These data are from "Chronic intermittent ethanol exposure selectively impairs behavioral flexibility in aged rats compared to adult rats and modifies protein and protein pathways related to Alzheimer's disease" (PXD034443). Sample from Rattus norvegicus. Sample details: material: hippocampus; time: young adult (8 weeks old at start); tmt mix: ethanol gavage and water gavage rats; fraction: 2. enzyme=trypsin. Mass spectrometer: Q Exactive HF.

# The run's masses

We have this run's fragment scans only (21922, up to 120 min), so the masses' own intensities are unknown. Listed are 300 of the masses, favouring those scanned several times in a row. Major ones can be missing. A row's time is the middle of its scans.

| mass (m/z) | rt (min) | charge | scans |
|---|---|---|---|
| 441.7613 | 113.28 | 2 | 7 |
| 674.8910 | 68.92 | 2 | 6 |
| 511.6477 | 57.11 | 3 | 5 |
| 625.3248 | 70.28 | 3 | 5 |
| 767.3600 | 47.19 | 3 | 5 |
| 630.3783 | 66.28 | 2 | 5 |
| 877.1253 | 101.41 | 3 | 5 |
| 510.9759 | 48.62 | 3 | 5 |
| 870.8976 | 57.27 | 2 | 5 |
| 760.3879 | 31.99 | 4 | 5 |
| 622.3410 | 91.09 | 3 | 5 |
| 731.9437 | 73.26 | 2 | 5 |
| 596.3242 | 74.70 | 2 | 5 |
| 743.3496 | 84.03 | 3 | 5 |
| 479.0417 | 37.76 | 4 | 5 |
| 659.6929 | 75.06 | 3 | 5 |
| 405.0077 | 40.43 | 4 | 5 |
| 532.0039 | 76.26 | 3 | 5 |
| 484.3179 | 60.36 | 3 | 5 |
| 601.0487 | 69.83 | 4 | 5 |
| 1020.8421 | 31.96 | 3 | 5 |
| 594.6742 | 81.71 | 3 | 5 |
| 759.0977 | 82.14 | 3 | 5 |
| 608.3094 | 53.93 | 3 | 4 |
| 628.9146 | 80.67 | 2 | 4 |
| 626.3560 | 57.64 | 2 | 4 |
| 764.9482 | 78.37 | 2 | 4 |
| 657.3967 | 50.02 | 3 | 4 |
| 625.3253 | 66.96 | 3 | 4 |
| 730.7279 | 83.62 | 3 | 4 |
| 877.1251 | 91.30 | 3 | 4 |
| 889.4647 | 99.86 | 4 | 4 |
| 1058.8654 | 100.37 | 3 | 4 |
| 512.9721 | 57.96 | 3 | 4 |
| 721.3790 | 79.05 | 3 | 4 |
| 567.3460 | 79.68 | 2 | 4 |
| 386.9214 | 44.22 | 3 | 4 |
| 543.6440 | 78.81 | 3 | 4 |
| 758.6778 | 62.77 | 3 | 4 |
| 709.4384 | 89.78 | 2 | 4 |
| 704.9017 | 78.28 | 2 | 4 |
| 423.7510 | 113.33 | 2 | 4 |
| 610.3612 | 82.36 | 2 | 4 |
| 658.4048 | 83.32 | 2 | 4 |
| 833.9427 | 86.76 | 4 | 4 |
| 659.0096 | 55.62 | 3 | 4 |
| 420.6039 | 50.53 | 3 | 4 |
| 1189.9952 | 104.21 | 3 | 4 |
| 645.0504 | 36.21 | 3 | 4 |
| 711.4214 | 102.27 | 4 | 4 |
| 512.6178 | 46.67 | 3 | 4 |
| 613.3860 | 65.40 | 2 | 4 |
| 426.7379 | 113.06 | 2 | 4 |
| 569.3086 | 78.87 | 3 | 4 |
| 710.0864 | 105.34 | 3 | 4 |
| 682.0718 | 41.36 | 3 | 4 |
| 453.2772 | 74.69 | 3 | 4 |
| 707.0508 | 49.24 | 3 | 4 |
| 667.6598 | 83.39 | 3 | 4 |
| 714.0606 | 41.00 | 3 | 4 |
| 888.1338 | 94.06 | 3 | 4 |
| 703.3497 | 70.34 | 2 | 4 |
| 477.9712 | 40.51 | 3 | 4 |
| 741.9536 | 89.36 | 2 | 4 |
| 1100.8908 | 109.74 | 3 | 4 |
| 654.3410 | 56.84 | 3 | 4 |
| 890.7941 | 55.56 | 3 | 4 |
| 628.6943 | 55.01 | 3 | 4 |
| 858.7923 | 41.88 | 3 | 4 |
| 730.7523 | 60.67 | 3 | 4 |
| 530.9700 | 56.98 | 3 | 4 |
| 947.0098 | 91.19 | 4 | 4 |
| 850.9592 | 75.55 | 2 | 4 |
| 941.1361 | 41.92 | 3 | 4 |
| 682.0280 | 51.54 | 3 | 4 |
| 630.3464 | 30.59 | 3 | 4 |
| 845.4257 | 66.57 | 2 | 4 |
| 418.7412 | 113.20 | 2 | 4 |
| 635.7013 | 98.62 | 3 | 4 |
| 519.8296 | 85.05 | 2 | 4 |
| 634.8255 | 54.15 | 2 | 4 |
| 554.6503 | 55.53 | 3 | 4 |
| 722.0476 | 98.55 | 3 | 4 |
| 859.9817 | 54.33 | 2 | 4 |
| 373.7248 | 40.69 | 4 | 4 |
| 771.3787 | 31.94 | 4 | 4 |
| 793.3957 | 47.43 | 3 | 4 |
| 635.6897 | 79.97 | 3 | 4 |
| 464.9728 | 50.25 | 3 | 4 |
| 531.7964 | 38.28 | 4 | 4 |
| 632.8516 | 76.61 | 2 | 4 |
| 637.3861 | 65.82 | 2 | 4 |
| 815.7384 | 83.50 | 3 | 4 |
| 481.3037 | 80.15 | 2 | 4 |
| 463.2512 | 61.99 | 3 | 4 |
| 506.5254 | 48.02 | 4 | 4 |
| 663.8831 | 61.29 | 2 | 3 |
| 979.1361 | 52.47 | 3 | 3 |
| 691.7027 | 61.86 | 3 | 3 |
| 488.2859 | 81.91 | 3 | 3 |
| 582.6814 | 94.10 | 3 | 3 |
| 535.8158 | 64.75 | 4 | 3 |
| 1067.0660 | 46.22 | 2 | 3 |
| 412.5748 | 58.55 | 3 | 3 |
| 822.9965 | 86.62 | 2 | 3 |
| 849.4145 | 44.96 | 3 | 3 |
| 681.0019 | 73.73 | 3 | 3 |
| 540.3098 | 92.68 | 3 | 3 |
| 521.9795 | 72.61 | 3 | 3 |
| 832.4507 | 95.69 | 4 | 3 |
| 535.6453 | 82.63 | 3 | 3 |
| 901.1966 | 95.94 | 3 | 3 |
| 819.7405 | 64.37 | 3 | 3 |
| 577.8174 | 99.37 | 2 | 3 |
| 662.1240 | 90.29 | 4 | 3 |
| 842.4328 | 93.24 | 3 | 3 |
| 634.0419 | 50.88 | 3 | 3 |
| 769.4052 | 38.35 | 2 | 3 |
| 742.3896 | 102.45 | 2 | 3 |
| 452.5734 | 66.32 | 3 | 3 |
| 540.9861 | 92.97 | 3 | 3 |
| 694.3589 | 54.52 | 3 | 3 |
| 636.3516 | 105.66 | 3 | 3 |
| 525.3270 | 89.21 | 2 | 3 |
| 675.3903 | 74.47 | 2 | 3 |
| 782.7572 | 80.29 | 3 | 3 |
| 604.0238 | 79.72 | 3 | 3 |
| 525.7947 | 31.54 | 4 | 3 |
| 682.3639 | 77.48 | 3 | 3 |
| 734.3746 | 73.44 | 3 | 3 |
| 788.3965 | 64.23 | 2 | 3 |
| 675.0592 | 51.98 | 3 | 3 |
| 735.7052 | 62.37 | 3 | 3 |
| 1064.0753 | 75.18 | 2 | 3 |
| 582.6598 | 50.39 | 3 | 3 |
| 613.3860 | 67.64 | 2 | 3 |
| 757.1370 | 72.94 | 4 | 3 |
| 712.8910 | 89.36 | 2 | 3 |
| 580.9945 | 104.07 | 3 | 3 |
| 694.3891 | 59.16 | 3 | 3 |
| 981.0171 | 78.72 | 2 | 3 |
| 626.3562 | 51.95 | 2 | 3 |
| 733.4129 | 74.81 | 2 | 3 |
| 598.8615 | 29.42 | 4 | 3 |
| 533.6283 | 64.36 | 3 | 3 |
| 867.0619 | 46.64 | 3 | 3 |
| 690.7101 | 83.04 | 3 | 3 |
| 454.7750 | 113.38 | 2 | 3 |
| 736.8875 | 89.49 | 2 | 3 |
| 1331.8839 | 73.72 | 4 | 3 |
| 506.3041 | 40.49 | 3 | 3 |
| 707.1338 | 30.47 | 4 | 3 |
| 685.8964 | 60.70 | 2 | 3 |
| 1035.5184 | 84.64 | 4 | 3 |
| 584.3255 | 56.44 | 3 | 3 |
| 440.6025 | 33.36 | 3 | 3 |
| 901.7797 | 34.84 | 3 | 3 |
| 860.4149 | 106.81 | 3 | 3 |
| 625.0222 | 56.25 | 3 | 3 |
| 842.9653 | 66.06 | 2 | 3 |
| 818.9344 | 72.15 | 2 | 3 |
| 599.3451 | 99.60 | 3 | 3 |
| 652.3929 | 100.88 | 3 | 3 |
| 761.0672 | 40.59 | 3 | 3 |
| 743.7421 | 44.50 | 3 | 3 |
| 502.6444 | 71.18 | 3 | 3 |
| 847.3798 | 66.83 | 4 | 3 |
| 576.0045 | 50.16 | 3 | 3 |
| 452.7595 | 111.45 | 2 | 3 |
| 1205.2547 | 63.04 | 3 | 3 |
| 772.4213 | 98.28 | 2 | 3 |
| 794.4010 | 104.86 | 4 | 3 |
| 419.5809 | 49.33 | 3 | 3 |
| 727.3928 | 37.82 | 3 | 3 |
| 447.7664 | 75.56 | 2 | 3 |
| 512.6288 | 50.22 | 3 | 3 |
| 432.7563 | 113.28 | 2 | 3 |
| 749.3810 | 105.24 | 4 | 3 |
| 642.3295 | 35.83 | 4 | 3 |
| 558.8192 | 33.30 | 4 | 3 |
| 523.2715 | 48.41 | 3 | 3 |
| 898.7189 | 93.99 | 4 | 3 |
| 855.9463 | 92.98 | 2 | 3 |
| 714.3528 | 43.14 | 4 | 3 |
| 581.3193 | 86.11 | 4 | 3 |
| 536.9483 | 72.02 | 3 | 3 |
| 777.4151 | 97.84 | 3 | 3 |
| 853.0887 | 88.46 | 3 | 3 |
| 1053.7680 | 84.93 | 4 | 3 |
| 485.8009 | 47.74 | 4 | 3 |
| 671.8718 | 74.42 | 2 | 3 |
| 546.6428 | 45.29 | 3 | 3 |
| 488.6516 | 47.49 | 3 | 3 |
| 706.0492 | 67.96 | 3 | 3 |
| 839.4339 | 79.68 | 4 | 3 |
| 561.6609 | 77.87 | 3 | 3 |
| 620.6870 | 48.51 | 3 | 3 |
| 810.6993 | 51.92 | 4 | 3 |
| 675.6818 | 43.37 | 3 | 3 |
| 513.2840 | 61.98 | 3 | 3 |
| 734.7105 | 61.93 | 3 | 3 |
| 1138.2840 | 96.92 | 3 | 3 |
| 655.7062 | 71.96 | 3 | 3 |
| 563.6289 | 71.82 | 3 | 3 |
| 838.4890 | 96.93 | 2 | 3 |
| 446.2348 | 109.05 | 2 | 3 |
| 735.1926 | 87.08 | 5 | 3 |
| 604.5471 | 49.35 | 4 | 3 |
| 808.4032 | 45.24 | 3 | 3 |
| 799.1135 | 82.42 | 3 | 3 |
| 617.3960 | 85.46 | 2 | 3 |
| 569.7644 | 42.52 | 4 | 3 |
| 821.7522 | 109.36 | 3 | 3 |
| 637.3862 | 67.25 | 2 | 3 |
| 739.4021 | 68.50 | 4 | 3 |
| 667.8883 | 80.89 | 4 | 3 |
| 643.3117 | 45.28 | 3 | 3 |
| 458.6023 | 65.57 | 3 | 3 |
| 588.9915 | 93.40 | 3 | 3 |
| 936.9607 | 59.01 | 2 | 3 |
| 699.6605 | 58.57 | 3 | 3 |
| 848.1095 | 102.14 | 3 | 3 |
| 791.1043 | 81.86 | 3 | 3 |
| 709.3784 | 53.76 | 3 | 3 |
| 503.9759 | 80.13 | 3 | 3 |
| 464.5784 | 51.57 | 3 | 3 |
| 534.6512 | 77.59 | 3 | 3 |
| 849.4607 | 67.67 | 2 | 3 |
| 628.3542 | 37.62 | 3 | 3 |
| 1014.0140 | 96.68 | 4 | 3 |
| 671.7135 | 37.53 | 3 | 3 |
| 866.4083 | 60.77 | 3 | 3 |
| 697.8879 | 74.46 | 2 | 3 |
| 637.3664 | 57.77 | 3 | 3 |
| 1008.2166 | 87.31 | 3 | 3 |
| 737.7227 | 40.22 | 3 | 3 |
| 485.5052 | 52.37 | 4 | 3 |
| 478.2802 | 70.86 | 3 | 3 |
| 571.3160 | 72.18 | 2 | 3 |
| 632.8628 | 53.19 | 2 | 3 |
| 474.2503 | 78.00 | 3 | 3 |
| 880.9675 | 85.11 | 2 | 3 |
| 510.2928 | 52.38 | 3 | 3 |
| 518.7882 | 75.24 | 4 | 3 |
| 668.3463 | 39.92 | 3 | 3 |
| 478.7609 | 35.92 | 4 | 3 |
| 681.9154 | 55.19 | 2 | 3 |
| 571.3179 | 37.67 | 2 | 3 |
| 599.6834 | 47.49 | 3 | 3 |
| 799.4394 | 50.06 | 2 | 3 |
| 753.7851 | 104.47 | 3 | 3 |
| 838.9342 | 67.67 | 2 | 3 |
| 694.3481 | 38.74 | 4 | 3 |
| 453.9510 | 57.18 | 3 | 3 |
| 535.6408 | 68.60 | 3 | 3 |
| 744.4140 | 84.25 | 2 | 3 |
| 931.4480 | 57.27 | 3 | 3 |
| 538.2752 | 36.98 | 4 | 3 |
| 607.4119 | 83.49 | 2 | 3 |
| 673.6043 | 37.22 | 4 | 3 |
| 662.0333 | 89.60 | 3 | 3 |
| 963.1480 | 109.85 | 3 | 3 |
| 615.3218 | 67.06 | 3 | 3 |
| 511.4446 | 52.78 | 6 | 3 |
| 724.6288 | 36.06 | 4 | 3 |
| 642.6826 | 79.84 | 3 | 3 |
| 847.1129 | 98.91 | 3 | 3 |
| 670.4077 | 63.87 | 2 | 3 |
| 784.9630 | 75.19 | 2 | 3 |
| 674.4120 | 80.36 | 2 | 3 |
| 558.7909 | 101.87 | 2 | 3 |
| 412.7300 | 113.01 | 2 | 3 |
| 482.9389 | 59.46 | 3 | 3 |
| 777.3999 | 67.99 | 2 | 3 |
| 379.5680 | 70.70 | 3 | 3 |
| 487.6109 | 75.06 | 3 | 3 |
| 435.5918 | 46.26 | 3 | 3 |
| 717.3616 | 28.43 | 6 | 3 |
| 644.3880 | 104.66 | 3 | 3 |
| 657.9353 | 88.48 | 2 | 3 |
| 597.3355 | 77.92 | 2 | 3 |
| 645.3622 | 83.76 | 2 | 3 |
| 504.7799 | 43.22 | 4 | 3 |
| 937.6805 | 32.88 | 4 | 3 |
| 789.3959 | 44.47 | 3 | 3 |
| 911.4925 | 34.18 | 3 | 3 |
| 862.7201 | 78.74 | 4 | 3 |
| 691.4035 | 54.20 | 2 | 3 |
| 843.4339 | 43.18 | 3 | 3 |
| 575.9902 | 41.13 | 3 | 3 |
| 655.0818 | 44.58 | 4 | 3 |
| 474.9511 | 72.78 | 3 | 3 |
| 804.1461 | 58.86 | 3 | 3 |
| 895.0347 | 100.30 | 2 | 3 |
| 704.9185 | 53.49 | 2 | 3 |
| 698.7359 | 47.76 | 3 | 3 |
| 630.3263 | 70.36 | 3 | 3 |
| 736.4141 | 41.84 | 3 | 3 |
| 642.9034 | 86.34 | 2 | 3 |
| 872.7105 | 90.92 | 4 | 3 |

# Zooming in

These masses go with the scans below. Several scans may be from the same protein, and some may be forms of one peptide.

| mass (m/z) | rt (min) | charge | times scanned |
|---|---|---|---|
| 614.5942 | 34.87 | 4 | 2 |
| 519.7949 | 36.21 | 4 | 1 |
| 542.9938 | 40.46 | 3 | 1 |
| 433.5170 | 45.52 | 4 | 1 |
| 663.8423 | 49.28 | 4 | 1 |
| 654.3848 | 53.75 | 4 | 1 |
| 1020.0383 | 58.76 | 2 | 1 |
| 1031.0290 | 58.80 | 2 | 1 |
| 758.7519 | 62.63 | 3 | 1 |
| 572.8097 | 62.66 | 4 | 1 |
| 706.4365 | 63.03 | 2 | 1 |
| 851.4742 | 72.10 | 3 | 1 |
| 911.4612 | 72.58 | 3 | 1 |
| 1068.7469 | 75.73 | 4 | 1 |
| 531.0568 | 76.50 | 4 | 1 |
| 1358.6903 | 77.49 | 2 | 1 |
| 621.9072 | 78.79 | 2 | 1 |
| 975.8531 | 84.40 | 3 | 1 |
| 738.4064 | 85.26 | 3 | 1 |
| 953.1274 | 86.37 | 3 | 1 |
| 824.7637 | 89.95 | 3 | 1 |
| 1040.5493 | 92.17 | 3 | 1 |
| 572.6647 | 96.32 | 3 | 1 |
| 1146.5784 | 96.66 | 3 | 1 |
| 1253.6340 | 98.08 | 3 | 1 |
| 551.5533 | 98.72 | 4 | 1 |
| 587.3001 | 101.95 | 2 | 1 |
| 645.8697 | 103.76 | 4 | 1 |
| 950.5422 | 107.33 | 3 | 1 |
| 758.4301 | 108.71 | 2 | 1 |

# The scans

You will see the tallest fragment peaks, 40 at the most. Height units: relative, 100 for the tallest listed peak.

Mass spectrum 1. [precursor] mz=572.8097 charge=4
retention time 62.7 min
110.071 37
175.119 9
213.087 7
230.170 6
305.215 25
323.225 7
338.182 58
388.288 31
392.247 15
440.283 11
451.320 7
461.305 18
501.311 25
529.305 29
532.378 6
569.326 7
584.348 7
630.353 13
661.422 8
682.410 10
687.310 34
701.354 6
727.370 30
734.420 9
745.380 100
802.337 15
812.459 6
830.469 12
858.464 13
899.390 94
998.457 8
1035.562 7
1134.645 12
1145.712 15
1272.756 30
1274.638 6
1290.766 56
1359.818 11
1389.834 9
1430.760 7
Peptide: (tmtpro)-SHTDIK(tmtpro)VPDFSDYR (firm, 99%)
Source protein: Cytochrome b-c1 complex subunit Rieske, mitochondrial (Uqcrfs1, P20788)
Assigned peaks:
110.071 immonium H
175.119 y1
213.087 internal PD
305.215 intact tag
338.182 y2
392.247 b1
501.311 a2
529.305 b2
532.378 internal K(tmtpro)V
630.353 b3
661.422 internal DIK(tmtpro)
687.310 y5
727.370 b4-H2O
745.380 b4
802.337 y6
830.469 a5
858.464 b5
899.390 y7
998.457 y8
1272.756 b6-H2O
1290.766 b6
1389.834 b7
1430.760 y9

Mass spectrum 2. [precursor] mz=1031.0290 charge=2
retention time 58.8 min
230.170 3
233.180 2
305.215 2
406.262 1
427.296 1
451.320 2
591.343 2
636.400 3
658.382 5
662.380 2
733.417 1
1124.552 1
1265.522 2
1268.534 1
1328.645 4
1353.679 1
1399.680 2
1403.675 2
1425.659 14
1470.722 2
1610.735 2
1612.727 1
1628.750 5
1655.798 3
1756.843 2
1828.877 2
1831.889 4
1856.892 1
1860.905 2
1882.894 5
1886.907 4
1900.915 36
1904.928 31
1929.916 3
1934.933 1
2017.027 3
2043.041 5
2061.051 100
Peptide: (tmtpro)-TGQAAGFSYTDANK(tmtpro) and a sodium ion in place of a proton (+21.982 Da), position not fixed by the fragments (good, 90%)
Source protein: Cytochrome c, somatic (Cycs, P62898)
Assigned peaks:
305.215 intact tag
406.262 b1
451.320 y1
591.343 b3
636.400 y3
662.380 b4
733.417 b5
1124.552 y7
1328.645 y9
1399.680 y10
1425.659 b11
1470.722 y11
1610.735 b13
1655.798 y13
2061.051 parent

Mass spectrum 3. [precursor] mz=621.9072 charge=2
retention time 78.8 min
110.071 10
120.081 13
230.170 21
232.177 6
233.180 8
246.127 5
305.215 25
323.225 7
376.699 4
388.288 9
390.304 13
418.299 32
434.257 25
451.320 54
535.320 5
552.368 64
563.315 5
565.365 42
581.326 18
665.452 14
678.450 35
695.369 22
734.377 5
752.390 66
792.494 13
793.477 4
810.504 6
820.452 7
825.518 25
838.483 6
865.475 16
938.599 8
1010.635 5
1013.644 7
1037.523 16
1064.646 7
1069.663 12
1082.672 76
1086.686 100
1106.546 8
Peptide: unknown

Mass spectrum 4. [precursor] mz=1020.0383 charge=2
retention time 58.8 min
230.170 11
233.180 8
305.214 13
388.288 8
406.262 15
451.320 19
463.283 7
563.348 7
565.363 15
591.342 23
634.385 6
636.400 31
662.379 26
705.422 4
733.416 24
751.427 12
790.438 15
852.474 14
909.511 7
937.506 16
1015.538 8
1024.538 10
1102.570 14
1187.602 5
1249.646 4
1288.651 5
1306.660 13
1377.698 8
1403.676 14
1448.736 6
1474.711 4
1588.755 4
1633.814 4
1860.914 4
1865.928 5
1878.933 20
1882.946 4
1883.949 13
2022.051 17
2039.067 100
Against scan 2, the neutral mass is about 21.98 Da lighter. Recurring here: scan 2's b1, b3, b4, b5, y1 and y3. Shifted by that mass: that scan's b11 to 1403.676, b13 to 1588.755, y7 to 1102.570, y9 to 1306.660, y10 to 1377.698.
Peptide: (tmtpro)-TGQAAGFSYTDANK(tmtpro) (firm, 99%)
Source protein: Cytochrome c, somatic (Cycs, P62898)
Assigned peaks:
305.214 intact tag
406.262 b1
451.320 y1
463.283 b2
563.348 a3
565.363 y2
591.342 b3
634.385 a4
636.400 y3
662.379 b4
705.422 a5
733.416 b5
751.427 y4
790.438 b6
852.474 y5
909.511 a7
937.506 b7
1015.538 y6
1024.538 b8
1102.570 y7
1187.602 b9
1249.646 y8
1288.651 b10
1306.660 y9
1377.698 y10
1403.676 b11
1448.736 y11
1474.711 b12
1588.755 b13
1633.814 y13
2039.067 parent

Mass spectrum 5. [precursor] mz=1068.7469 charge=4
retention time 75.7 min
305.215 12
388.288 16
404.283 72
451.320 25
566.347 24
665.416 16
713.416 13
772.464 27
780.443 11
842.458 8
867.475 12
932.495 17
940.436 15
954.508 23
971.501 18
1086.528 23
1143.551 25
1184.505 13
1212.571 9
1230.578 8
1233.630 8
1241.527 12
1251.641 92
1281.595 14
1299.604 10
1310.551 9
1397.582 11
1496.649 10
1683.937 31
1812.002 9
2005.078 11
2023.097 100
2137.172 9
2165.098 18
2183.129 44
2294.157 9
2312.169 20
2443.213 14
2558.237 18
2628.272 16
Peptide: (tmtpro)-VPT(ph)EEEDGSSVEADMEC(cam)PNQK(tmtpro)PAESSDVDK(tmtpro) (firm, 99%)
Source protein: Heat shock protein 105 kDa (Hsph1, Q66HA8)
Assigned peaks:
305.215 intact tag
404.283 b1
451.320 y1
566.347 y2
665.416 y3
713.416 b4-H3PO4
772.464 internal PNQK(tmtpro)
780.443 y4
867.475 y5
940.436 b5
954.508 y6
971.501 b6-H3PO4
1086.528 b7-H3PO4
1143.551 b8-H3PO4
1184.505 b7
1230.578 b9-H3PO4
1233.630 y9-H2O
1241.527 b8
1251.641 y9
1310.551 b9-H2O
1397.582 b10-H2O
1496.649 b11-H2O
1683.937 y10
1812.002 y11
2005.078 y13-H2O
2023.097 y13
2183.129 y14
2294.157 y15-H2O
2312.169 y15
2443.213 y16
2558.237 y17

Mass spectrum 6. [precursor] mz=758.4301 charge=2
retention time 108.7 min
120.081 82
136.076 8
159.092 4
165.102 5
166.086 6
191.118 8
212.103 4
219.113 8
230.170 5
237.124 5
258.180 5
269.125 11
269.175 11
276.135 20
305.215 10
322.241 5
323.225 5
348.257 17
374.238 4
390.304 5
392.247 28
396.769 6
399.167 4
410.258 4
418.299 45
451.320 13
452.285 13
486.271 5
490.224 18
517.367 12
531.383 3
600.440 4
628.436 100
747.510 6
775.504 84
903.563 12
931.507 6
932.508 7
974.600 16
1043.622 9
Peptide: (tmtpro)-LPLFQASAFAF (firm, 99%)
Source protein: Solute carrier family 23 member 2 (Slc23a2, Q9WTW8) (or a close relative)
Assigned peaks:
120.081 immonium F
166.086 y1
219.113 y2-H2O
237.124 y2
276.135 internal FQ
305.215 intact tag
390.304 a1
418.299 b1
486.271 internal PLFQ
600.440 a3
628.436 b3
747.510 a4
775.504 b4
903.563 b5
974.600 b6
1043.622 b7-H2O

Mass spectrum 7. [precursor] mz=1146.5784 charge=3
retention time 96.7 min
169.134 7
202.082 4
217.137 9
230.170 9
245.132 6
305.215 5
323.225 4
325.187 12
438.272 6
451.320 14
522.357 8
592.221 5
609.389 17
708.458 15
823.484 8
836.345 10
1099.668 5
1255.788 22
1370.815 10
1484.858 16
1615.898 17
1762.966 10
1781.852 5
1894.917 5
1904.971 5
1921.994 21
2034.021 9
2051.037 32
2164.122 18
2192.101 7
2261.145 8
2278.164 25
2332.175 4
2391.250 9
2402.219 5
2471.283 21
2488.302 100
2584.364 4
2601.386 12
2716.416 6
Peptide: LMSSNSTDLPLNIEC(cam)FMNDK(tmtpro)DVSAK(tmtpro) (firm, 99%)
Source protein: Heat shock protein 105 kDa (Hsph1, Q66HA8)
Assigned peaks:
202.082 internal SN
217.137 a2
245.132 b2
305.215 intact tag
325.187 internal PLN
438.272 internal LPLN
451.320 y1
522.357 y2
609.389 y3
708.458 y4
823.484 y5
836.345 b8
1255.788 y6
1370.815 y7
1484.858 y8
1615.898 y9
1762.966 y10
1904.971 y11-H2O
2034.021 y12-H2O
2261.145 y14-H2O
2471.283 y16-H2O
2584.364 y17-H2O

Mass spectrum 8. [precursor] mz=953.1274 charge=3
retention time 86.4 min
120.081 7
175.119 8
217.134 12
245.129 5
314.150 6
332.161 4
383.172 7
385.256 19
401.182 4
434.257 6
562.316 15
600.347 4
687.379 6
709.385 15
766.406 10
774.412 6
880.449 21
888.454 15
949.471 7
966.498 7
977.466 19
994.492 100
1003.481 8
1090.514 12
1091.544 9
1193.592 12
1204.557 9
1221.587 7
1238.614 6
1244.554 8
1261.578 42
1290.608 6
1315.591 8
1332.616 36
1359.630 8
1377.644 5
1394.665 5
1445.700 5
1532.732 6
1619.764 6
Peptide: (tmtpro)-EQFGNNPFSSLAGNSDNSSSQPLR (firm, 99%)
Source protein: Ubiquilin-4 (Ubqln4, D4A3P1)
Assigned peaks:
120.081 immonium F
175.119 y1
217.134 internal PF-CO
245.129 internal PF
314.150 internal PFS-H2O
332.161 internal PFS
385.256 y3
434.257 b1
562.316 b2
600.347 y5
687.379 y6
709.385 b3
766.406 b4
774.412 y7
880.449 b5
888.454 y8
966.498 a6
977.466 b6-NH3
994.492 b6
1003.481 y9
1090.514 y10
1091.544 b7
1204.557 y11
1221.587 b8-NH3
1238.614 b8
1244.554 y12-NH3
1261.578 y12
1315.591 y13-NH3
1332.616 y13
1394.665 b10-H2O
1445.700 y14
1532.732 y15
1619.764 y16

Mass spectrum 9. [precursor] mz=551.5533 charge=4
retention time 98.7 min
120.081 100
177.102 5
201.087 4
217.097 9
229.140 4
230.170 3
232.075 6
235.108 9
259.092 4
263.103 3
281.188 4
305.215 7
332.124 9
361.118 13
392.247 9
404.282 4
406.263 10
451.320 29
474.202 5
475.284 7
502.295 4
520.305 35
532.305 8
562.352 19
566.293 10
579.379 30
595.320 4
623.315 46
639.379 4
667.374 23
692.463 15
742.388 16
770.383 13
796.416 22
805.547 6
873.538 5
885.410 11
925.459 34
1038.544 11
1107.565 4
Peptide: (tmtpro)-SQFEELC(cam)AELLQK(tmtpro) (firm, 99%)
Source protein: Heat shock protein 105 kDa (Hsph1, Q66HA8)
Assigned peaks:
120.081 immonium F
201.087 internal AE
232.075 internal C(cam)A
259.092 internal EE
305.215 intact tag
361.118 internal C(cam)AE
392.247 b1
451.320 y1
474.202 internal ELC(cam)A
502.295 b2-H2O
520.305 b2
562.352 y2-NH3
579.379 y2
639.379 a3
667.374 b3
692.463 y3
796.416 b4
805.547 y4
925.459 b5
1038.544 b6

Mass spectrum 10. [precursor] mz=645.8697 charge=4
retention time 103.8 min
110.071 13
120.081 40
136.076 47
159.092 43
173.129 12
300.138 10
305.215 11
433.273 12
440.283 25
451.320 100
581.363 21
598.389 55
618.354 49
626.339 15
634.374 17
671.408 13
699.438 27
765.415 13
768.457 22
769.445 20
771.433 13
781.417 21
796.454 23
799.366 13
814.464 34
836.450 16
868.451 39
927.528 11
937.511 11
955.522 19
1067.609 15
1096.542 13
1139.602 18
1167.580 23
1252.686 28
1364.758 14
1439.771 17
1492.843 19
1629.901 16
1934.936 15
Peptide: (tmtpro)-LYSTWIGGSILASLDTFK(tmtpro) (good, 90%)
Source protein: Beta-centractin (Actr1b, B2RYJ7)
Assigned peaks:
120.081 immonium F
136.076 immonium Y
159.092 immonium W
305.215 intact tag
451.320 y1
581.363 b2
598.389 y2
699.438 y3
769.445 b4
796.454 y4-H2O
814.464 y4
927.528 a5
937.511 b5-H2O
955.522 b5
1067.609 y7-H2O
1364.758 b10-H2O

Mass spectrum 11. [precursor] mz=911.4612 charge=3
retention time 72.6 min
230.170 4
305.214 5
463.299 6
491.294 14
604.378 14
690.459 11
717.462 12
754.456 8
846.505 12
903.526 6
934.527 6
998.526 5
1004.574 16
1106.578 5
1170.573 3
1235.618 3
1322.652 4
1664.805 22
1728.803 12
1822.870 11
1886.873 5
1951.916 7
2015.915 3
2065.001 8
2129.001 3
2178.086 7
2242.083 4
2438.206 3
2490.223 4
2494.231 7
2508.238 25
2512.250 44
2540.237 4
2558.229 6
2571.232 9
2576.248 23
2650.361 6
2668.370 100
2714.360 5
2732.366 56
Peptide: (tmtpro)-WLLEGTPSSASEGDEDM(ox)RK(tmtpro) (firm, 99%)
Source protein: Paralemmin-1 (Palm, Q920Q0)
Assigned peaks:
305.214 intact tag
463.299 a1
491.294 b1
604.378 b2
690.459 y3-CH4SO
717.462 b3
754.456 y3
846.505 b4
903.526 b5
934.527 y5-CH4SO
998.526 y5
1004.574 b6
1106.578 y7-CH4SO
1170.573 y7
1235.618 y8-CH4SO
1322.652 y9-CH4SO
1664.805 y13-CH4SO
1728.803 y13
1822.870 y15-CH4SO
1886.873 y15
1951.916 y16-CH4SO
2015.915 y16
2065.001 y17-CH4SO
2129.001 y17
2178.086 y18-CH4SO
2242.083 y18
2732.366 parent

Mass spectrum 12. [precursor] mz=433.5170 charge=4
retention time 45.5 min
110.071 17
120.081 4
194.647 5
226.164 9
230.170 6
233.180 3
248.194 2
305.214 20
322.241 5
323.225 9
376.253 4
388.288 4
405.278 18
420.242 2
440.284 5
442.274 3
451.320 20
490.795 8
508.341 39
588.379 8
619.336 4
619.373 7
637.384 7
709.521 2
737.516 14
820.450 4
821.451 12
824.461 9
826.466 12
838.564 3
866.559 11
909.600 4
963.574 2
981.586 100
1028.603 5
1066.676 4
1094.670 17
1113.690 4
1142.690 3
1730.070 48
Peptide: (tmtpro)-K(tmtpro)EDLEGK(tmtpro) (firm, 99%)
Source protein: Heat shock protein 105 kDa (Hsph1, Q66HA8)
Assigned peaks:
226.164 y1^2
305.214 intact tag
451.320 y1
508.341 y2
619.373 y3-H2O
637.384 y3
709.521 a1
737.516 b1
838.564 a2
866.559 b2
963.574 b3-H2O
981.586 b3
1066.676 a4
1094.670 b4

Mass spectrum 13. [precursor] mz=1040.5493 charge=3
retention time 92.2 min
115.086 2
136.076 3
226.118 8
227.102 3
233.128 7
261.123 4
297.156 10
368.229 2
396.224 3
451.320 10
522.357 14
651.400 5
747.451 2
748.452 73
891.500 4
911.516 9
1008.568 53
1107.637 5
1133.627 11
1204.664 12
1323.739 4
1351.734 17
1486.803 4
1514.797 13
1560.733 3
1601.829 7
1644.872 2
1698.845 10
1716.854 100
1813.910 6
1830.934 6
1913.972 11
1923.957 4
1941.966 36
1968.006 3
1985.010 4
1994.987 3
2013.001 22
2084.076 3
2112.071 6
Peptide: (tmtpro)-RGPFELEAFYSDPQAVPYPEAK(tmtpro) (firm, 99%)
Source protein: Heat shock protein 105 kDa (Hsph1, Q66HA8)
Assigned peaks:
136.076 immonium Y
226.118 internal PQ
227.102 internal PE
233.128 internal PY-CO
261.123 internal PY
297.156 internal PQA
396.224 internal PQAV
451.320 y1
522.357 y2
651.400 y3
748.452 y4
891.500 b5
911.516 y5
1008.568 y6
1107.637 y7
1133.627 b7
1204.664 b8
1323.739 a9
1351.734 b9
1486.803 a10
1514.797 b10
1601.829 b11
1698.845 b12-H2O
1716.854 b12
1813.910 b13
1913.972 a14
1923.957 b14-H2O
1941.966 b14
1985.010 a15
1994.987 b15-H2O
2013.001 b15
2084.076 a16
2112.071 b16

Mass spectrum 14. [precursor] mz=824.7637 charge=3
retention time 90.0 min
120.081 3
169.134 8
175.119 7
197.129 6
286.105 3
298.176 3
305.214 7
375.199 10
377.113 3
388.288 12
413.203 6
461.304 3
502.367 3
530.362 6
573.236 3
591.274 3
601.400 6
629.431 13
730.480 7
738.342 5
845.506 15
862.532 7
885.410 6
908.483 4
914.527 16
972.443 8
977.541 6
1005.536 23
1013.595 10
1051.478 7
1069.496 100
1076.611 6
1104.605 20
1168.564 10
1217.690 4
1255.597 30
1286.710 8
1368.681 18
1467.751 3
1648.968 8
Peptide: K(tmtpro)PVTDC(cam)VISVPSFFTDAER (firm, 99%)
Source protein: Heat shock protein 105 kDa (Hsph1, Q66HA8)
Assigned peaks:
120.081 immonium F
169.134 internal PV-CO
175.119 y1
197.129 internal PV
298.176 internal PVT
305.214 intact tag
375.199 y3
377.113 internal TDC(cam)
413.203 internal PVTD
502.367 a2
530.362 b2
573.236 internal PVTDC(cam)
591.274 y5
629.431 b3
730.480 b4
738.342 y6
845.506 b5
885.410 y7
972.443 y8
977.541 a6
1005.536 b6
1051.478 y9-H2O
1069.496 y9
1076.611 a7
1104.605 b7
1168.564 y10
1217.690 b8
1255.597 y11
1286.710 b9-H2O
1368.681 y12
1467.751 y13

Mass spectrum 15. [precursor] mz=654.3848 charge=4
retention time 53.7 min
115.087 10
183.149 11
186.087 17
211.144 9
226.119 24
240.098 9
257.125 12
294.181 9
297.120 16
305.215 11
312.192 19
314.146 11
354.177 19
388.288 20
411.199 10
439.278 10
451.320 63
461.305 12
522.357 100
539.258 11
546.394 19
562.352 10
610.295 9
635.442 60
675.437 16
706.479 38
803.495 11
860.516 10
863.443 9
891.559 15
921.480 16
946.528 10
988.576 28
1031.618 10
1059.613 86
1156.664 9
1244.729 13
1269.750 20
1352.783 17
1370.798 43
Peptide: LK(tmtpro)EQGQAPITPQQGQALAK(tmtpro) (firm, 99%)
Source protein: Rho-related GTP-binding protein RhoG (Rhog, Q32PX6)
Assigned peaks:
183.149 internal PI-CO
186.087 internal QG
211.144 internal PI
226.119 internal PQ
257.125 internal QQ
294.181 internal PIT-H2O
305.215 intact tag
312.192 internal PIT
314.146 internal QGQ
354.177 internal PQQ
411.199 internal PQQG
451.320 y1
522.357 y2
539.258 internal PQQGQ
546.394 b2
562.352 internal K(tmtpro)E
610.295 internal PQQGQA
635.442 y3
675.437 b3
706.479 y4
803.495 b4
860.516 b5
891.559 y6
988.576 b6
1031.618 a7
1059.613 b7
1156.664 b8
1244.729 y9
1269.750 b9
1352.783 b10-H2O
1370.798 b10

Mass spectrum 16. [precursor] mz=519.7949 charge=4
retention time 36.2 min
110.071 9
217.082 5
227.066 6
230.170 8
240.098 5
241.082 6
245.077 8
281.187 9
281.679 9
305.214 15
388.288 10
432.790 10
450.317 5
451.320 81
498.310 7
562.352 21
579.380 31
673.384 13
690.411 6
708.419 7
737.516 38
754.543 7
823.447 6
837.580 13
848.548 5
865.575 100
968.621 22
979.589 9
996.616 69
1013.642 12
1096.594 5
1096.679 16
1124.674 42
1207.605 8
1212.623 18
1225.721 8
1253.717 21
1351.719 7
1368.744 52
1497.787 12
Peptide: (tmtpro)-K(tmtpro)QMQEDEQK(tmtpro) (firm, 99%)
Source protein: Paralemmin-1 (Palm, Q920Q0)
Assigned peaks:
217.082 internal ED-CO
227.066 internal ED-H2O
245.077 internal ED
281.679 y2-NH3^2
305.214 intact tag
451.320 y1
562.352 y2-NH3
579.380 y2
690.411 y3-H2O
708.419 y3
737.516 b1
823.447 y4
837.580 a2
848.548 b2-NH3
865.575 b2
968.621 a3
979.589 b3-NH3
996.616 b3
1096.679 a4
1124.674 b4
1225.721 a5
1253.717 b5
1351.719 b6-NH3
1368.744 b6
1497.787 b7

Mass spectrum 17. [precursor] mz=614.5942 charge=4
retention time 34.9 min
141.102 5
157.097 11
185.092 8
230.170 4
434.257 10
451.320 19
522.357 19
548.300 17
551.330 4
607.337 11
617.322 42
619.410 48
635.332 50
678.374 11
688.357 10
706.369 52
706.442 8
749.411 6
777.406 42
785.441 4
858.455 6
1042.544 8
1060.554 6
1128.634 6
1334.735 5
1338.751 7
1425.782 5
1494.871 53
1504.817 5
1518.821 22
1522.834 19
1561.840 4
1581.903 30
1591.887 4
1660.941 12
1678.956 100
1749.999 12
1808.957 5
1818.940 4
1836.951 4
Peptide: (tmtpro)-ENSAAPSPIRPHSTSPAK(tmtpro) (firm, 99%)
Source protein: Paralemmin-1 (Palm, Q920Q0)
Assigned peaks:
157.097 internal PS-CO
185.092 internal PS
434.257 b1
451.320 y1
522.357 y2
548.300 b2
551.330 internal PSPIR
607.337 a3
617.322 b3-H2O
619.410 y3
635.332 b3
678.374 a4
688.357 b4-H2O
706.369 b4
706.442 y4
749.411 a5
777.406 b5
1128.634 y8
1494.871 y11
1561.840 b12
1581.903 y12
1660.941 y13-H2O
1678.956 y13
1749.999 y14
1808.957 a15
1818.940 b15-H2O
1836.951 b15

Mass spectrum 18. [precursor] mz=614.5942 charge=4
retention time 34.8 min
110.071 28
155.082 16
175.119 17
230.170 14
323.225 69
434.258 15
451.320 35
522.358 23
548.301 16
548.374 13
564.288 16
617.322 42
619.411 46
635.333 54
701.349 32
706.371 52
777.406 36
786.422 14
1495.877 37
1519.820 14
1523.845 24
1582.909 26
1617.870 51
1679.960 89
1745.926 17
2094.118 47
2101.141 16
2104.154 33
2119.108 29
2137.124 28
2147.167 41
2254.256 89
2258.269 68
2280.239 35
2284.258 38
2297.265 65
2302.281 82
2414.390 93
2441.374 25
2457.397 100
Same precursor as scan 17 and at about the same time. Recurring here: that scan's b1, b2, b3, b4, b5, y1, y2 and y3.
Peptide: (tmtpro)-ENSAAPSPIRPHSTSPAK(tmtpro) (good, 90%)
Source protein: Paralemmin-1 (Palm, Q920Q0)
Assigned peaks:
110.071 immonium H
434.258 b1
451.320 y1
522.358 y2
548.301 b2
617.322 b3-H2O
619.411 y3
635.333 b3
706.371 b4
777.406 b5

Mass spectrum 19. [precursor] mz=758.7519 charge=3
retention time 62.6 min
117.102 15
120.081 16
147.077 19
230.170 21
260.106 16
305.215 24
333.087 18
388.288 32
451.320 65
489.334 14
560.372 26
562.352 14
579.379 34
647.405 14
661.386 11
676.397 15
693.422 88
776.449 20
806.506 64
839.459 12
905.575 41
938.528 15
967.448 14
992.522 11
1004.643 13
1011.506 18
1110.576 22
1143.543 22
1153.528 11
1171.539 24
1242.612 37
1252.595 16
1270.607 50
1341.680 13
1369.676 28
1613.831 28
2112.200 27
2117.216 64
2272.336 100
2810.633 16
Peptide: VC(cam)GDSDK(tmtpro)GFVVINQK(tmtpro) (firm, 99%)
Source protein: T-complex protein 1 subunit zeta (Cct6a, F7ELS2)
Assigned peaks:
120.081 immonium F
260.106 b2
305.215 intact tag
333.087 internal C(cam)GD
451.320 y1
562.352 y2-NH3
579.379 y2
676.397 y3-NH3
693.422 y3
806.506 y4
905.575 y5
1004.643 y6
1242.612 a9
1252.595 b9-H2O
1270.607 b9
1341.680 a10
1369.676 b10

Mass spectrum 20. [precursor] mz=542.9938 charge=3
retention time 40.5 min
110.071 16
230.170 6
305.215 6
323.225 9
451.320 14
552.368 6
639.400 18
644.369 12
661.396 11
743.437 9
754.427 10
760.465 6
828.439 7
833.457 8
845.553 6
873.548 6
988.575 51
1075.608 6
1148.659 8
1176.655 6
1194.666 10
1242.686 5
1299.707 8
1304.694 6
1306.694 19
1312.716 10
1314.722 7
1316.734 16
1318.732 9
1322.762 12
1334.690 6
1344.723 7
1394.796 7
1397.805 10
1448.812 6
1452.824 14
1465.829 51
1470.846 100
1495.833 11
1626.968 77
Peptide: (tmtpro)-RAEVLDSTK(tmtpro) (firm, 99%)
Source protein: Cytochrome b-c1 complex subunit Rieske, mitochondrial (Uqcrfs1, P20788)
Assigned peaks:
305.215 intact tag
451.320 y1
552.368 y2
639.400 y3
644.369 b3-NH3
661.396 b3
743.437 b4-NH3
754.427 y4
760.465 b4
845.553 a5
873.548 b5
988.575 b6
1075.608 b7
1148.659 y8-H2O
1176.655 b8
1626.968 parent

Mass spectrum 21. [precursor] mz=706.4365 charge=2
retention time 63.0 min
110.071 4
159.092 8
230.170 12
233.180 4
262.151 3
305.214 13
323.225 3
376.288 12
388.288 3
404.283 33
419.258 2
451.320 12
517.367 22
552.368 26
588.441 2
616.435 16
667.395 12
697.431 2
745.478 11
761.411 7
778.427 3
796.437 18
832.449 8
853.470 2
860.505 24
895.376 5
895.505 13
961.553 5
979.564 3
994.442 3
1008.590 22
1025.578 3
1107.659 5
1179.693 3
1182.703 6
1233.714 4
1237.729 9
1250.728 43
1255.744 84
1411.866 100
Peptide: (tmtpro)-VLVEDTK(tmtpro) (firm, 99%)
Source protein: Talin 1 (Tln1, G3V852)
Assigned peaks:
305.214 intact tag
376.288 a1
404.283 b1
451.320 y1
517.367 b2
552.368 y2
588.441 a3
616.435 b3
667.395 y3
697.431 parent-H2O^2
745.478 b4
778.427 y4-H2O
796.437 y4
860.505 b5
895.505 y5
961.553 b6
1008.590 y6
1411.866 parent

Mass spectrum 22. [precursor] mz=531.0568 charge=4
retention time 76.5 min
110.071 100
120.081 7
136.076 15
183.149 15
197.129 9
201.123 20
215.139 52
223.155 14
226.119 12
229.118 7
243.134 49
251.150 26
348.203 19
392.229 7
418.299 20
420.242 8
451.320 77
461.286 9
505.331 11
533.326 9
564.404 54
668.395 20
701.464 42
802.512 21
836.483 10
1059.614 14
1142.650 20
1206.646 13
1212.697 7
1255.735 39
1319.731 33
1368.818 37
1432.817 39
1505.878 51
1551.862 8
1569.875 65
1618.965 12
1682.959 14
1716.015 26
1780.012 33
Peptide: IEVPLHLLM(ox)EQTHLK(tmtpro) (firm, 98%)
Source protein: Heat shock protein 105 kDa (Hsph1, Q66HA8)
Assigned peaks:
110.071 immonium H
197.129 internal VP
201.123 internal EV-CO
215.139 a2
223.155 internal LH-CO
229.118 internal EV
243.134 b2
251.150 internal LH
348.203 internal PLH
451.320 y1
461.286 internal PLHL
564.404 y2
701.464 y3
802.512 y4
1059.614 y6
1142.650 y7-CH4SO
1206.646 y7
1255.735 y8-CH4SO
1319.731 y8
1368.818 y9-CH4SO
1432.817 y9
1505.878 y10-CH4SO
1551.862 y10-H2O
1569.875 y10
1618.965 y11-CH4SO
1682.959 y11
1716.015 y12-CH4SO
1780.012 y12

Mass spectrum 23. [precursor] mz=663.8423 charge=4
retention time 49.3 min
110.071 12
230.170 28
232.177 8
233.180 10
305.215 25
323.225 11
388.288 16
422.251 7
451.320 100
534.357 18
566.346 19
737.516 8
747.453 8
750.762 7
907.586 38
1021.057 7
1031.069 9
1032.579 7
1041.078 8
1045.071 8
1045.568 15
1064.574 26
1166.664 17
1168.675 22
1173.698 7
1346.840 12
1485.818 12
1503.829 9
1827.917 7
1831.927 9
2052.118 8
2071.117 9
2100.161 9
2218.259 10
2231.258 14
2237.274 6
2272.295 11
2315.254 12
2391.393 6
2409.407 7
Peptide: (tmtpro)-K(tmtpro)STPVRS(ph)PGGS(ph)TMM(ox)K(tmtpro) (speculative, 15%); or (tmtpro)-K(tmtpro)STPVRS(ph)PGGS(ph)TM(ox)MK(tmtpro) (speculative, 15%); or (tmtpro)-K(tmtpro)STPVRS(ph)PGGST(ph)MM(ox)K(tmtpro) (speculative, 10%); or (tmtpro)-K(tmtpro)ST(ph)PVRSPGGS(ph)TMM(ox)K(tmtpro) (speculative, 5%)
Source protein: Paralemmin-1 (Palm, Q920Q0), if the peptide is right
Assigned peaks (best match):
305.215 intact tag
451.320 y1
534.357 y2-CH4SO
737.516 b1
907.586 b3-H2O
1346.840 b7-H3PO4

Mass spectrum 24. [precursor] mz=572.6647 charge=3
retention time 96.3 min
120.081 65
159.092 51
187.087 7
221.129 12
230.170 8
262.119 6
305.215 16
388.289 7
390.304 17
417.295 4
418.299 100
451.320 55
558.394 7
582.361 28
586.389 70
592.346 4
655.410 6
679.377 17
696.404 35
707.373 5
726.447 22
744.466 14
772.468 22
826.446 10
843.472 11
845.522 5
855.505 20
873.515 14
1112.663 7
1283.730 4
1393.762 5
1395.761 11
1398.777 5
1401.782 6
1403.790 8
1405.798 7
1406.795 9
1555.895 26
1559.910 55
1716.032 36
Peptide: (tmtpro)-IPAWTFNMK(tmtpro) (firm, 99%)
Source protein: Family with sequence similarity 171, member B (Fam171b, D3ZTG3)
Assigned peaks:
120.081 immonium F
159.092 immonium W
262.119 internal FN
305.215 intact tag
390.304 a1
418.299 b1
451.320 y1
558.394 a3
582.361 y2
586.389 b3
679.377 y3-NH3
696.404 y3
772.468 b4
826.446 y4-NH3
843.472 y4
845.522 a5
855.505 b5-H2O
873.515 b5

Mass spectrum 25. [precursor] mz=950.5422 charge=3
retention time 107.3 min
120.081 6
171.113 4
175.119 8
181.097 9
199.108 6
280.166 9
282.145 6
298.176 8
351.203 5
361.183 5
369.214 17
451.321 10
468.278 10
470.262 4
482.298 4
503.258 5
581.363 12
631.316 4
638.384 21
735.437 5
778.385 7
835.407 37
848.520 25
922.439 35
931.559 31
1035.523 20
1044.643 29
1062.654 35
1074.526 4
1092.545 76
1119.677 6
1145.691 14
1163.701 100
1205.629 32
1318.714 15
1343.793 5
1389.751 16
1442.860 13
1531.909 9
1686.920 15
Peptide: (tmtpro)-YIGPLTITPTVALIGLSGFQAAGER (firm, 99%)
Source protein: Solute carrier family 23 member 2 (Slc23a2, Q9WTW8)
Assigned peaks:
120.081 immonium F
171.113 internal IG
175.119 y1
181.097 y3^2
199.108 internal TP
280.166 internal PTV-H2O
298.176 internal PTV
361.183 y3
369.214 internal GPLT
468.278 b1
482.298 internal PTVAL
503.258 y5
581.363 b2
631.316 y6
638.384 b3
735.437 b4
778.385 y7
835.407 y8
848.520 b5
922.439 y9
931.559 b6-H2O
1035.523 y10
1044.643 b7-H2O
1062.654 b7
1074.526 y11-H2O
1092.545 y11
1145.691 b8-H2O
1163.701 b8
1205.629 y12
1318.714 y13
1343.793 b10-H2O
1389.751 y14
1442.860 b11-H2O
1531.909 b12
1686.920 y17

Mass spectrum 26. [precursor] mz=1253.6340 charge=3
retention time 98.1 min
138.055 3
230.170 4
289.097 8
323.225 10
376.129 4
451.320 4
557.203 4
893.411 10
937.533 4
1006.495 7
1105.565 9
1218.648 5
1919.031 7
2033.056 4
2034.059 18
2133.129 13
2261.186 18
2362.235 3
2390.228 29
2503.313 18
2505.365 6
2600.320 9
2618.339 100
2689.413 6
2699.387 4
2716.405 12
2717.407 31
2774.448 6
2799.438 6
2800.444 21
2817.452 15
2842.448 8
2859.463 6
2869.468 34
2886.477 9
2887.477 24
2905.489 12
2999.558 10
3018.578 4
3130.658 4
Peptide: not identified

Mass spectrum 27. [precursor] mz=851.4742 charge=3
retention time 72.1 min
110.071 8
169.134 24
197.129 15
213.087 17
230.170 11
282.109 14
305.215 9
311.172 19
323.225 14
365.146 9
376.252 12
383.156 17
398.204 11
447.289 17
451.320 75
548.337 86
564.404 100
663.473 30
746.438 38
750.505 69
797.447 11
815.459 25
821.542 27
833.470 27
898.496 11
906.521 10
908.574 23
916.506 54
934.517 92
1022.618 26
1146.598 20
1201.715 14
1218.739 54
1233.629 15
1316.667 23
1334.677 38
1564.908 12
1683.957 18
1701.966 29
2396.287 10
Peptide: (tmtpro)-AATPTSTPDSTPVNSASVLK(tmtpro) (firm, 99%)
Source protein: Actin filament-associated protein 1-like 2 (Afap1l2, A0A8I5ZSJ9)
Assigned peaks:
169.134 internal PV-CO
197.129 internal PV
213.087 internal PD
305.215 intact tag
311.172 internal PVN
376.252 b1
398.204 internal PVNS
447.289 b2
451.320 y1
548.337 b3
564.404 y2
663.473 y3
746.438 b5
750.505 y4
815.459 b6-H2O
821.542 y5
833.470 b6
906.521 a7
908.574 y6
916.506 b7-H2O
934.517 b7
1022.618 y7
1146.598 b9
1201.715 y9-NH3
1218.739 y9
1233.629 b10
1316.667 b11-H2O
1334.677 b11

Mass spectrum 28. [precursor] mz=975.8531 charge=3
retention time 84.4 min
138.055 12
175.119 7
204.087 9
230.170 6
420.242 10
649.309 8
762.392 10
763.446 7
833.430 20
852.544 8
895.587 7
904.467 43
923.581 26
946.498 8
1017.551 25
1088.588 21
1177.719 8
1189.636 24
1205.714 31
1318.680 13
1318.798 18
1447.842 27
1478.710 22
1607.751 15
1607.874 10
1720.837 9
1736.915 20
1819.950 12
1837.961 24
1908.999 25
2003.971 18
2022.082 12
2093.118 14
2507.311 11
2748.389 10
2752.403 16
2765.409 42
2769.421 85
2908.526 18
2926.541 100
Peptide: (tmtpro)-DK(tmtpro)APGQLEC(cam)ETAIAALNSC(cam)LR (firm, 99%)
Source protein: Talin 1 (Tln1, G3V852)
Assigned peaks:
175.119 y1
420.242 b1
649.309 y5
762.392 y6
833.430 y7
852.544 b2
895.587 a3
904.467 y8
923.581 b3
946.498 b12-NH3^2
1017.551 y9
1088.588 y10
1177.719 a6
1189.636 y11
1205.714 b6
1318.680 y12
1318.798 b7
1447.842 b8
1478.710 y13
1607.751 y14
1607.874 b9
1720.837 y15
1736.915 b10
1819.950 b11-H2O
1837.961 b11
1908.999 b12
2022.082 b13
2093.118 b14

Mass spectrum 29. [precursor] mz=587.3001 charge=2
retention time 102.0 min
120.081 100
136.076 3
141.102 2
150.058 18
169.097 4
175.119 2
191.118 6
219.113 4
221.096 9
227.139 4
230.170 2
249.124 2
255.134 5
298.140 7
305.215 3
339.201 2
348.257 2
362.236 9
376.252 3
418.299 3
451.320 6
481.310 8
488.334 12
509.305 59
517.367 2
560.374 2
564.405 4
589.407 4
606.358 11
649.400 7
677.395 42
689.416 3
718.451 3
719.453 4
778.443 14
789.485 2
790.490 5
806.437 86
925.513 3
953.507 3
Peptide: (tmtpro)-GFPAEFAM (firm, 99%)
Source protein: non-specific serine/threonine protein kinase (Csnk1a1, A0ABK0LL64)
Assigned peaks:
120.081 immonium F
141.102 internal PA-CO
150.058 y1
169.097 internal PA
191.118 internal FA-CO
219.113 internal FA
221.096 y2
298.140 internal PAE
305.215 intact tag
362.236 b1
481.310 a2
509.305 b2
606.358 b3
649.400 a4
677.395 b4
778.443 a5
806.437 b5
925.513 a6
953.507 b6

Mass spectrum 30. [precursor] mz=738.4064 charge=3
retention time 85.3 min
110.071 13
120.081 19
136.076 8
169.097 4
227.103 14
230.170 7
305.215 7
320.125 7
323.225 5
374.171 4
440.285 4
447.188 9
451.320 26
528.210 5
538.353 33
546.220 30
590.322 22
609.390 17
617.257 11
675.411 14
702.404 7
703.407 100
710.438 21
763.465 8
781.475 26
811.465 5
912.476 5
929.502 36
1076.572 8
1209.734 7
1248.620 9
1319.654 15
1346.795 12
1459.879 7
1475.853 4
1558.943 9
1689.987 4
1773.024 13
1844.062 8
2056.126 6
Peptide: (tmtpro)-NGNLPEFGDAIATASK(tmtpro) (firm, 99%)
Source protein: Talin 1 (Tln1, G3V852)
Assigned peaks:
120.081 immonium F
227.103 internal PE
305.215 intact tag
320.125 internal FGD
374.171 internal PEF
451.320 y1
538.353 y2
546.220 internal PEFGD
590.322 b3
609.390 y3
617.257 internal PEFGDA
675.411 a4
703.407 b4
710.438 y4
763.465 y5-H2O
781.475 y5
912.476 b6-NH3
929.502 b6
1076.572 b7
1248.620 b9
1319.654 b10

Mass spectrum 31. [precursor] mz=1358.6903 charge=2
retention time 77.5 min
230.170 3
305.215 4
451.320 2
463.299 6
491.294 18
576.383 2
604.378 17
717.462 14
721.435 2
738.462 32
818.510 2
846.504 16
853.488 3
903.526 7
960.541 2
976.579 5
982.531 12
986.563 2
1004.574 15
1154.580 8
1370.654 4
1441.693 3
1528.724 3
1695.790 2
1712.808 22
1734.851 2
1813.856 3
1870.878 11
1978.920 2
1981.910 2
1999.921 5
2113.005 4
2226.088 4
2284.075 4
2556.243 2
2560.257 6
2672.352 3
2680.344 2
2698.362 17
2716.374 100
Against scan 11, the neutral mass is about 16.00 Da lighter. Shared peaks include scan 11's b1, b2, b3, b4, b5 and b6. Shifted by that mass: that scan's y3 to 738.462, y5 to 982.531, y7 to 1154.580, y13 to 1712.808, y15 to 1870.878.
Peptide: (tmtpro)-WLLEGTPSSASEGDEDMRK(tmtpro) (firm, 99%)
Source protein: Paralemmin-1 (Palm, Q920Q0)
Assigned peaks:
305.215 intact tag
451.320 y1
463.299 a1
491.294 b1
576.383 a2
604.378 b2
717.462 b3
721.435 y3-NH3
738.462 y3
818.510 a4
846.504 b4
853.488 y4
903.526 b5
976.579 a6
982.531 y5
986.563 b6-H2O
1004.574 b6
1154.580 y7
1370.654 y9
1441.693 y10
1528.724 y11
1695.790 y13-NH3
1712.808 y13
1734.851 b14
1813.856 y14
1870.878 y15
1978.920 b16
1981.910 y16-H2O
1999.921 y16
2113.005 y17
2226.088 y18
2716.374 parent

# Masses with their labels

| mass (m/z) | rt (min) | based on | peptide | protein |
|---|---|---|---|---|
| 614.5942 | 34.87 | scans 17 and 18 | (tmtpro)-ENSAAPSPIRPHSTSPAK(tmtpro) | Palm |
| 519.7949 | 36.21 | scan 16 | (tmtpro)-K(tmtpro)QMQEDEQK(tmtpro) | Palm |
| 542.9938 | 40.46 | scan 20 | (tmtpro)-RAEVLDSTK(tmtpro) | Uqcrfs1 |
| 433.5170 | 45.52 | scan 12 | (tmtpro)-K(tmtpro)EDLEGK(tmtpro) | Hsph1 |
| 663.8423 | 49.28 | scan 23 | (tmtpro)-K(tmtpro)STPVRS(ph)PGGS(ph)TMM(ox)K(tmtpro) (only a guess) | Palm, if the peptide is right |
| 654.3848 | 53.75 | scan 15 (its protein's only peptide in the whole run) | LK(tmtpro)EQGQAPITPQQGQALAK(tmtpro) | Rhog (rests on one peptide) |
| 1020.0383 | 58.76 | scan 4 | (tmtpro)-TGQAAGFSYTDANK(tmtpro) | Cycs |
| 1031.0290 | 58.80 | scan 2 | (tmtpro)-TGQAAGFSYTDANK(tmtpro) with a sodium ion in place of a proton (+21.982 Da); the site is not settled | Cycs |
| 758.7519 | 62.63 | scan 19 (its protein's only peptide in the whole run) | VC(cam)GDSDK(tmtpro)GFVVINQK(tmtpro) | Cct6a (rests on one peptide) |
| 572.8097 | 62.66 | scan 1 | (tmtpro)-SHTDIK(tmtpro)VPDFSDYR | Uqcrfs1 |
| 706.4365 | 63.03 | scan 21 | (tmtpro)-VLVEDTK(tmtpro) | Tln1 |
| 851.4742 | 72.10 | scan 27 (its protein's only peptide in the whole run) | (tmtpro)-AATPTSTPDSTPVNSASVLK(tmtpro) | Afap1l2 (rests on one peptide) |
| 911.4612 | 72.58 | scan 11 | (tmtpro)-WLLEGTPSSASEGDEDM(ox)RK(tmtpro) | Palm |
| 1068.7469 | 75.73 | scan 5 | (tmtpro)-VPT(ph)EEEDGSSVEADMEC(cam)PNQK(tmtpro)PAESSDVDK(tmtpro) | Hsph1 |
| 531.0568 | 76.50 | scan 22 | IEVPLHLLM(ox)EQTHLK(tmtpro) | Hsph1 |
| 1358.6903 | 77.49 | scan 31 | (tmtpro)-WLLEGTPSSASEGDEDMRK(tmtpro) | Palm |
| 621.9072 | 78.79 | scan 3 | not assigned | - |
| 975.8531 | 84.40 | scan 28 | (tmtpro)-DK(tmtpro)APGQLEC(cam)ETAIAALNSC(cam)LR | Tln1 |
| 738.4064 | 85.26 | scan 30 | (tmtpro)-NGNLPEFGDAIATASK(tmtpro) | Tln1 |
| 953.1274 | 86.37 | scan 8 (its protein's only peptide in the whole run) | (tmtpro)-EQFGNNPFSSLAGNSDNSSSQPLR | Ubqln4 (rests on one peptide) |
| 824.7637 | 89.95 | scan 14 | K(tmtpro)PVTDC(cam)VISVPSFFTDAER | Hsph1 |
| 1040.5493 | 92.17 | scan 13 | (tmtpro)-RGPFELEAFYSDPQAVPYPEAK(tmtpro) | Hsph1 |
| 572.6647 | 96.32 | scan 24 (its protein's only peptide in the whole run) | (tmtpro)-IPAWTFNMK(tmtpro) | Fam171b (rests on one peptide) |
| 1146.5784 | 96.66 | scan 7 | LMSSNSTDLPLNIEC(cam)FMNDK(tmtpro)DVSAK(tmtpro) | Hsph1 |
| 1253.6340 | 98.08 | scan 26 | not assigned | - |
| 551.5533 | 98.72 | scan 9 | (tmtpro)-SQFEELC(cam)AELLQK(tmtpro) | Hsph1 |
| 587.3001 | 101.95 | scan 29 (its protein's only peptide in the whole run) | (tmtpro)-GFPAEFAM | Csnk1a1 (rests on one peptide) |
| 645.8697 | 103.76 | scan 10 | (tmtpro)-LYSTWIGGSILASLDTFK(tmtpro) | Actr1b |
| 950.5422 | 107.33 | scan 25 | (tmtpro)-YIGPLTITPTVALIGLSGFQAAGER | Slc23a2 |
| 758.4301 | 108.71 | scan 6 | (tmtpro)-LPLFQASAFAF | Slc23a2 (or a close relative) |

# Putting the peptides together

- Scans 1 and 20: 2 peptides of Cytochrome b-c1 complex subunit Rieske, mitochondrial (Uqcrfs1, P20788). These scans cover residues 79-101 of its 274 residues.
- Scans 5, 7, 9, 12, 13, 14 and 22: 7 peptides of Heat shock protein 105 kDa (Hsph1, Q66HA8). These scans cover residues 135-153, 276-300, 304-331, 437-458, 501-530 and 825-831 of its 858 residues.
- Scans 6 and 25: 2 peptides of Solute carrier family 23 member 2 (Slc23a2, Q9WTW8). These scans cover residues 161-171 and 238-262 of its 647 residues. 1 of the peptides could also come from a close relative.
- Scans 11, 16, 17, 18 and 31: 3 peptides of Paralemmin-1 (Palm, Q920Q0). These scans cover residues 54-80 and 110-127 of its 383 residues. Scan 23 may belong here too.
- Scans 21, 28 and 30: 3 peptides of Talin 1 (Tln1, G3V852). These scans cover residues 1465-1480, 1702-1722 and 2074-2080 of its 2590 residues.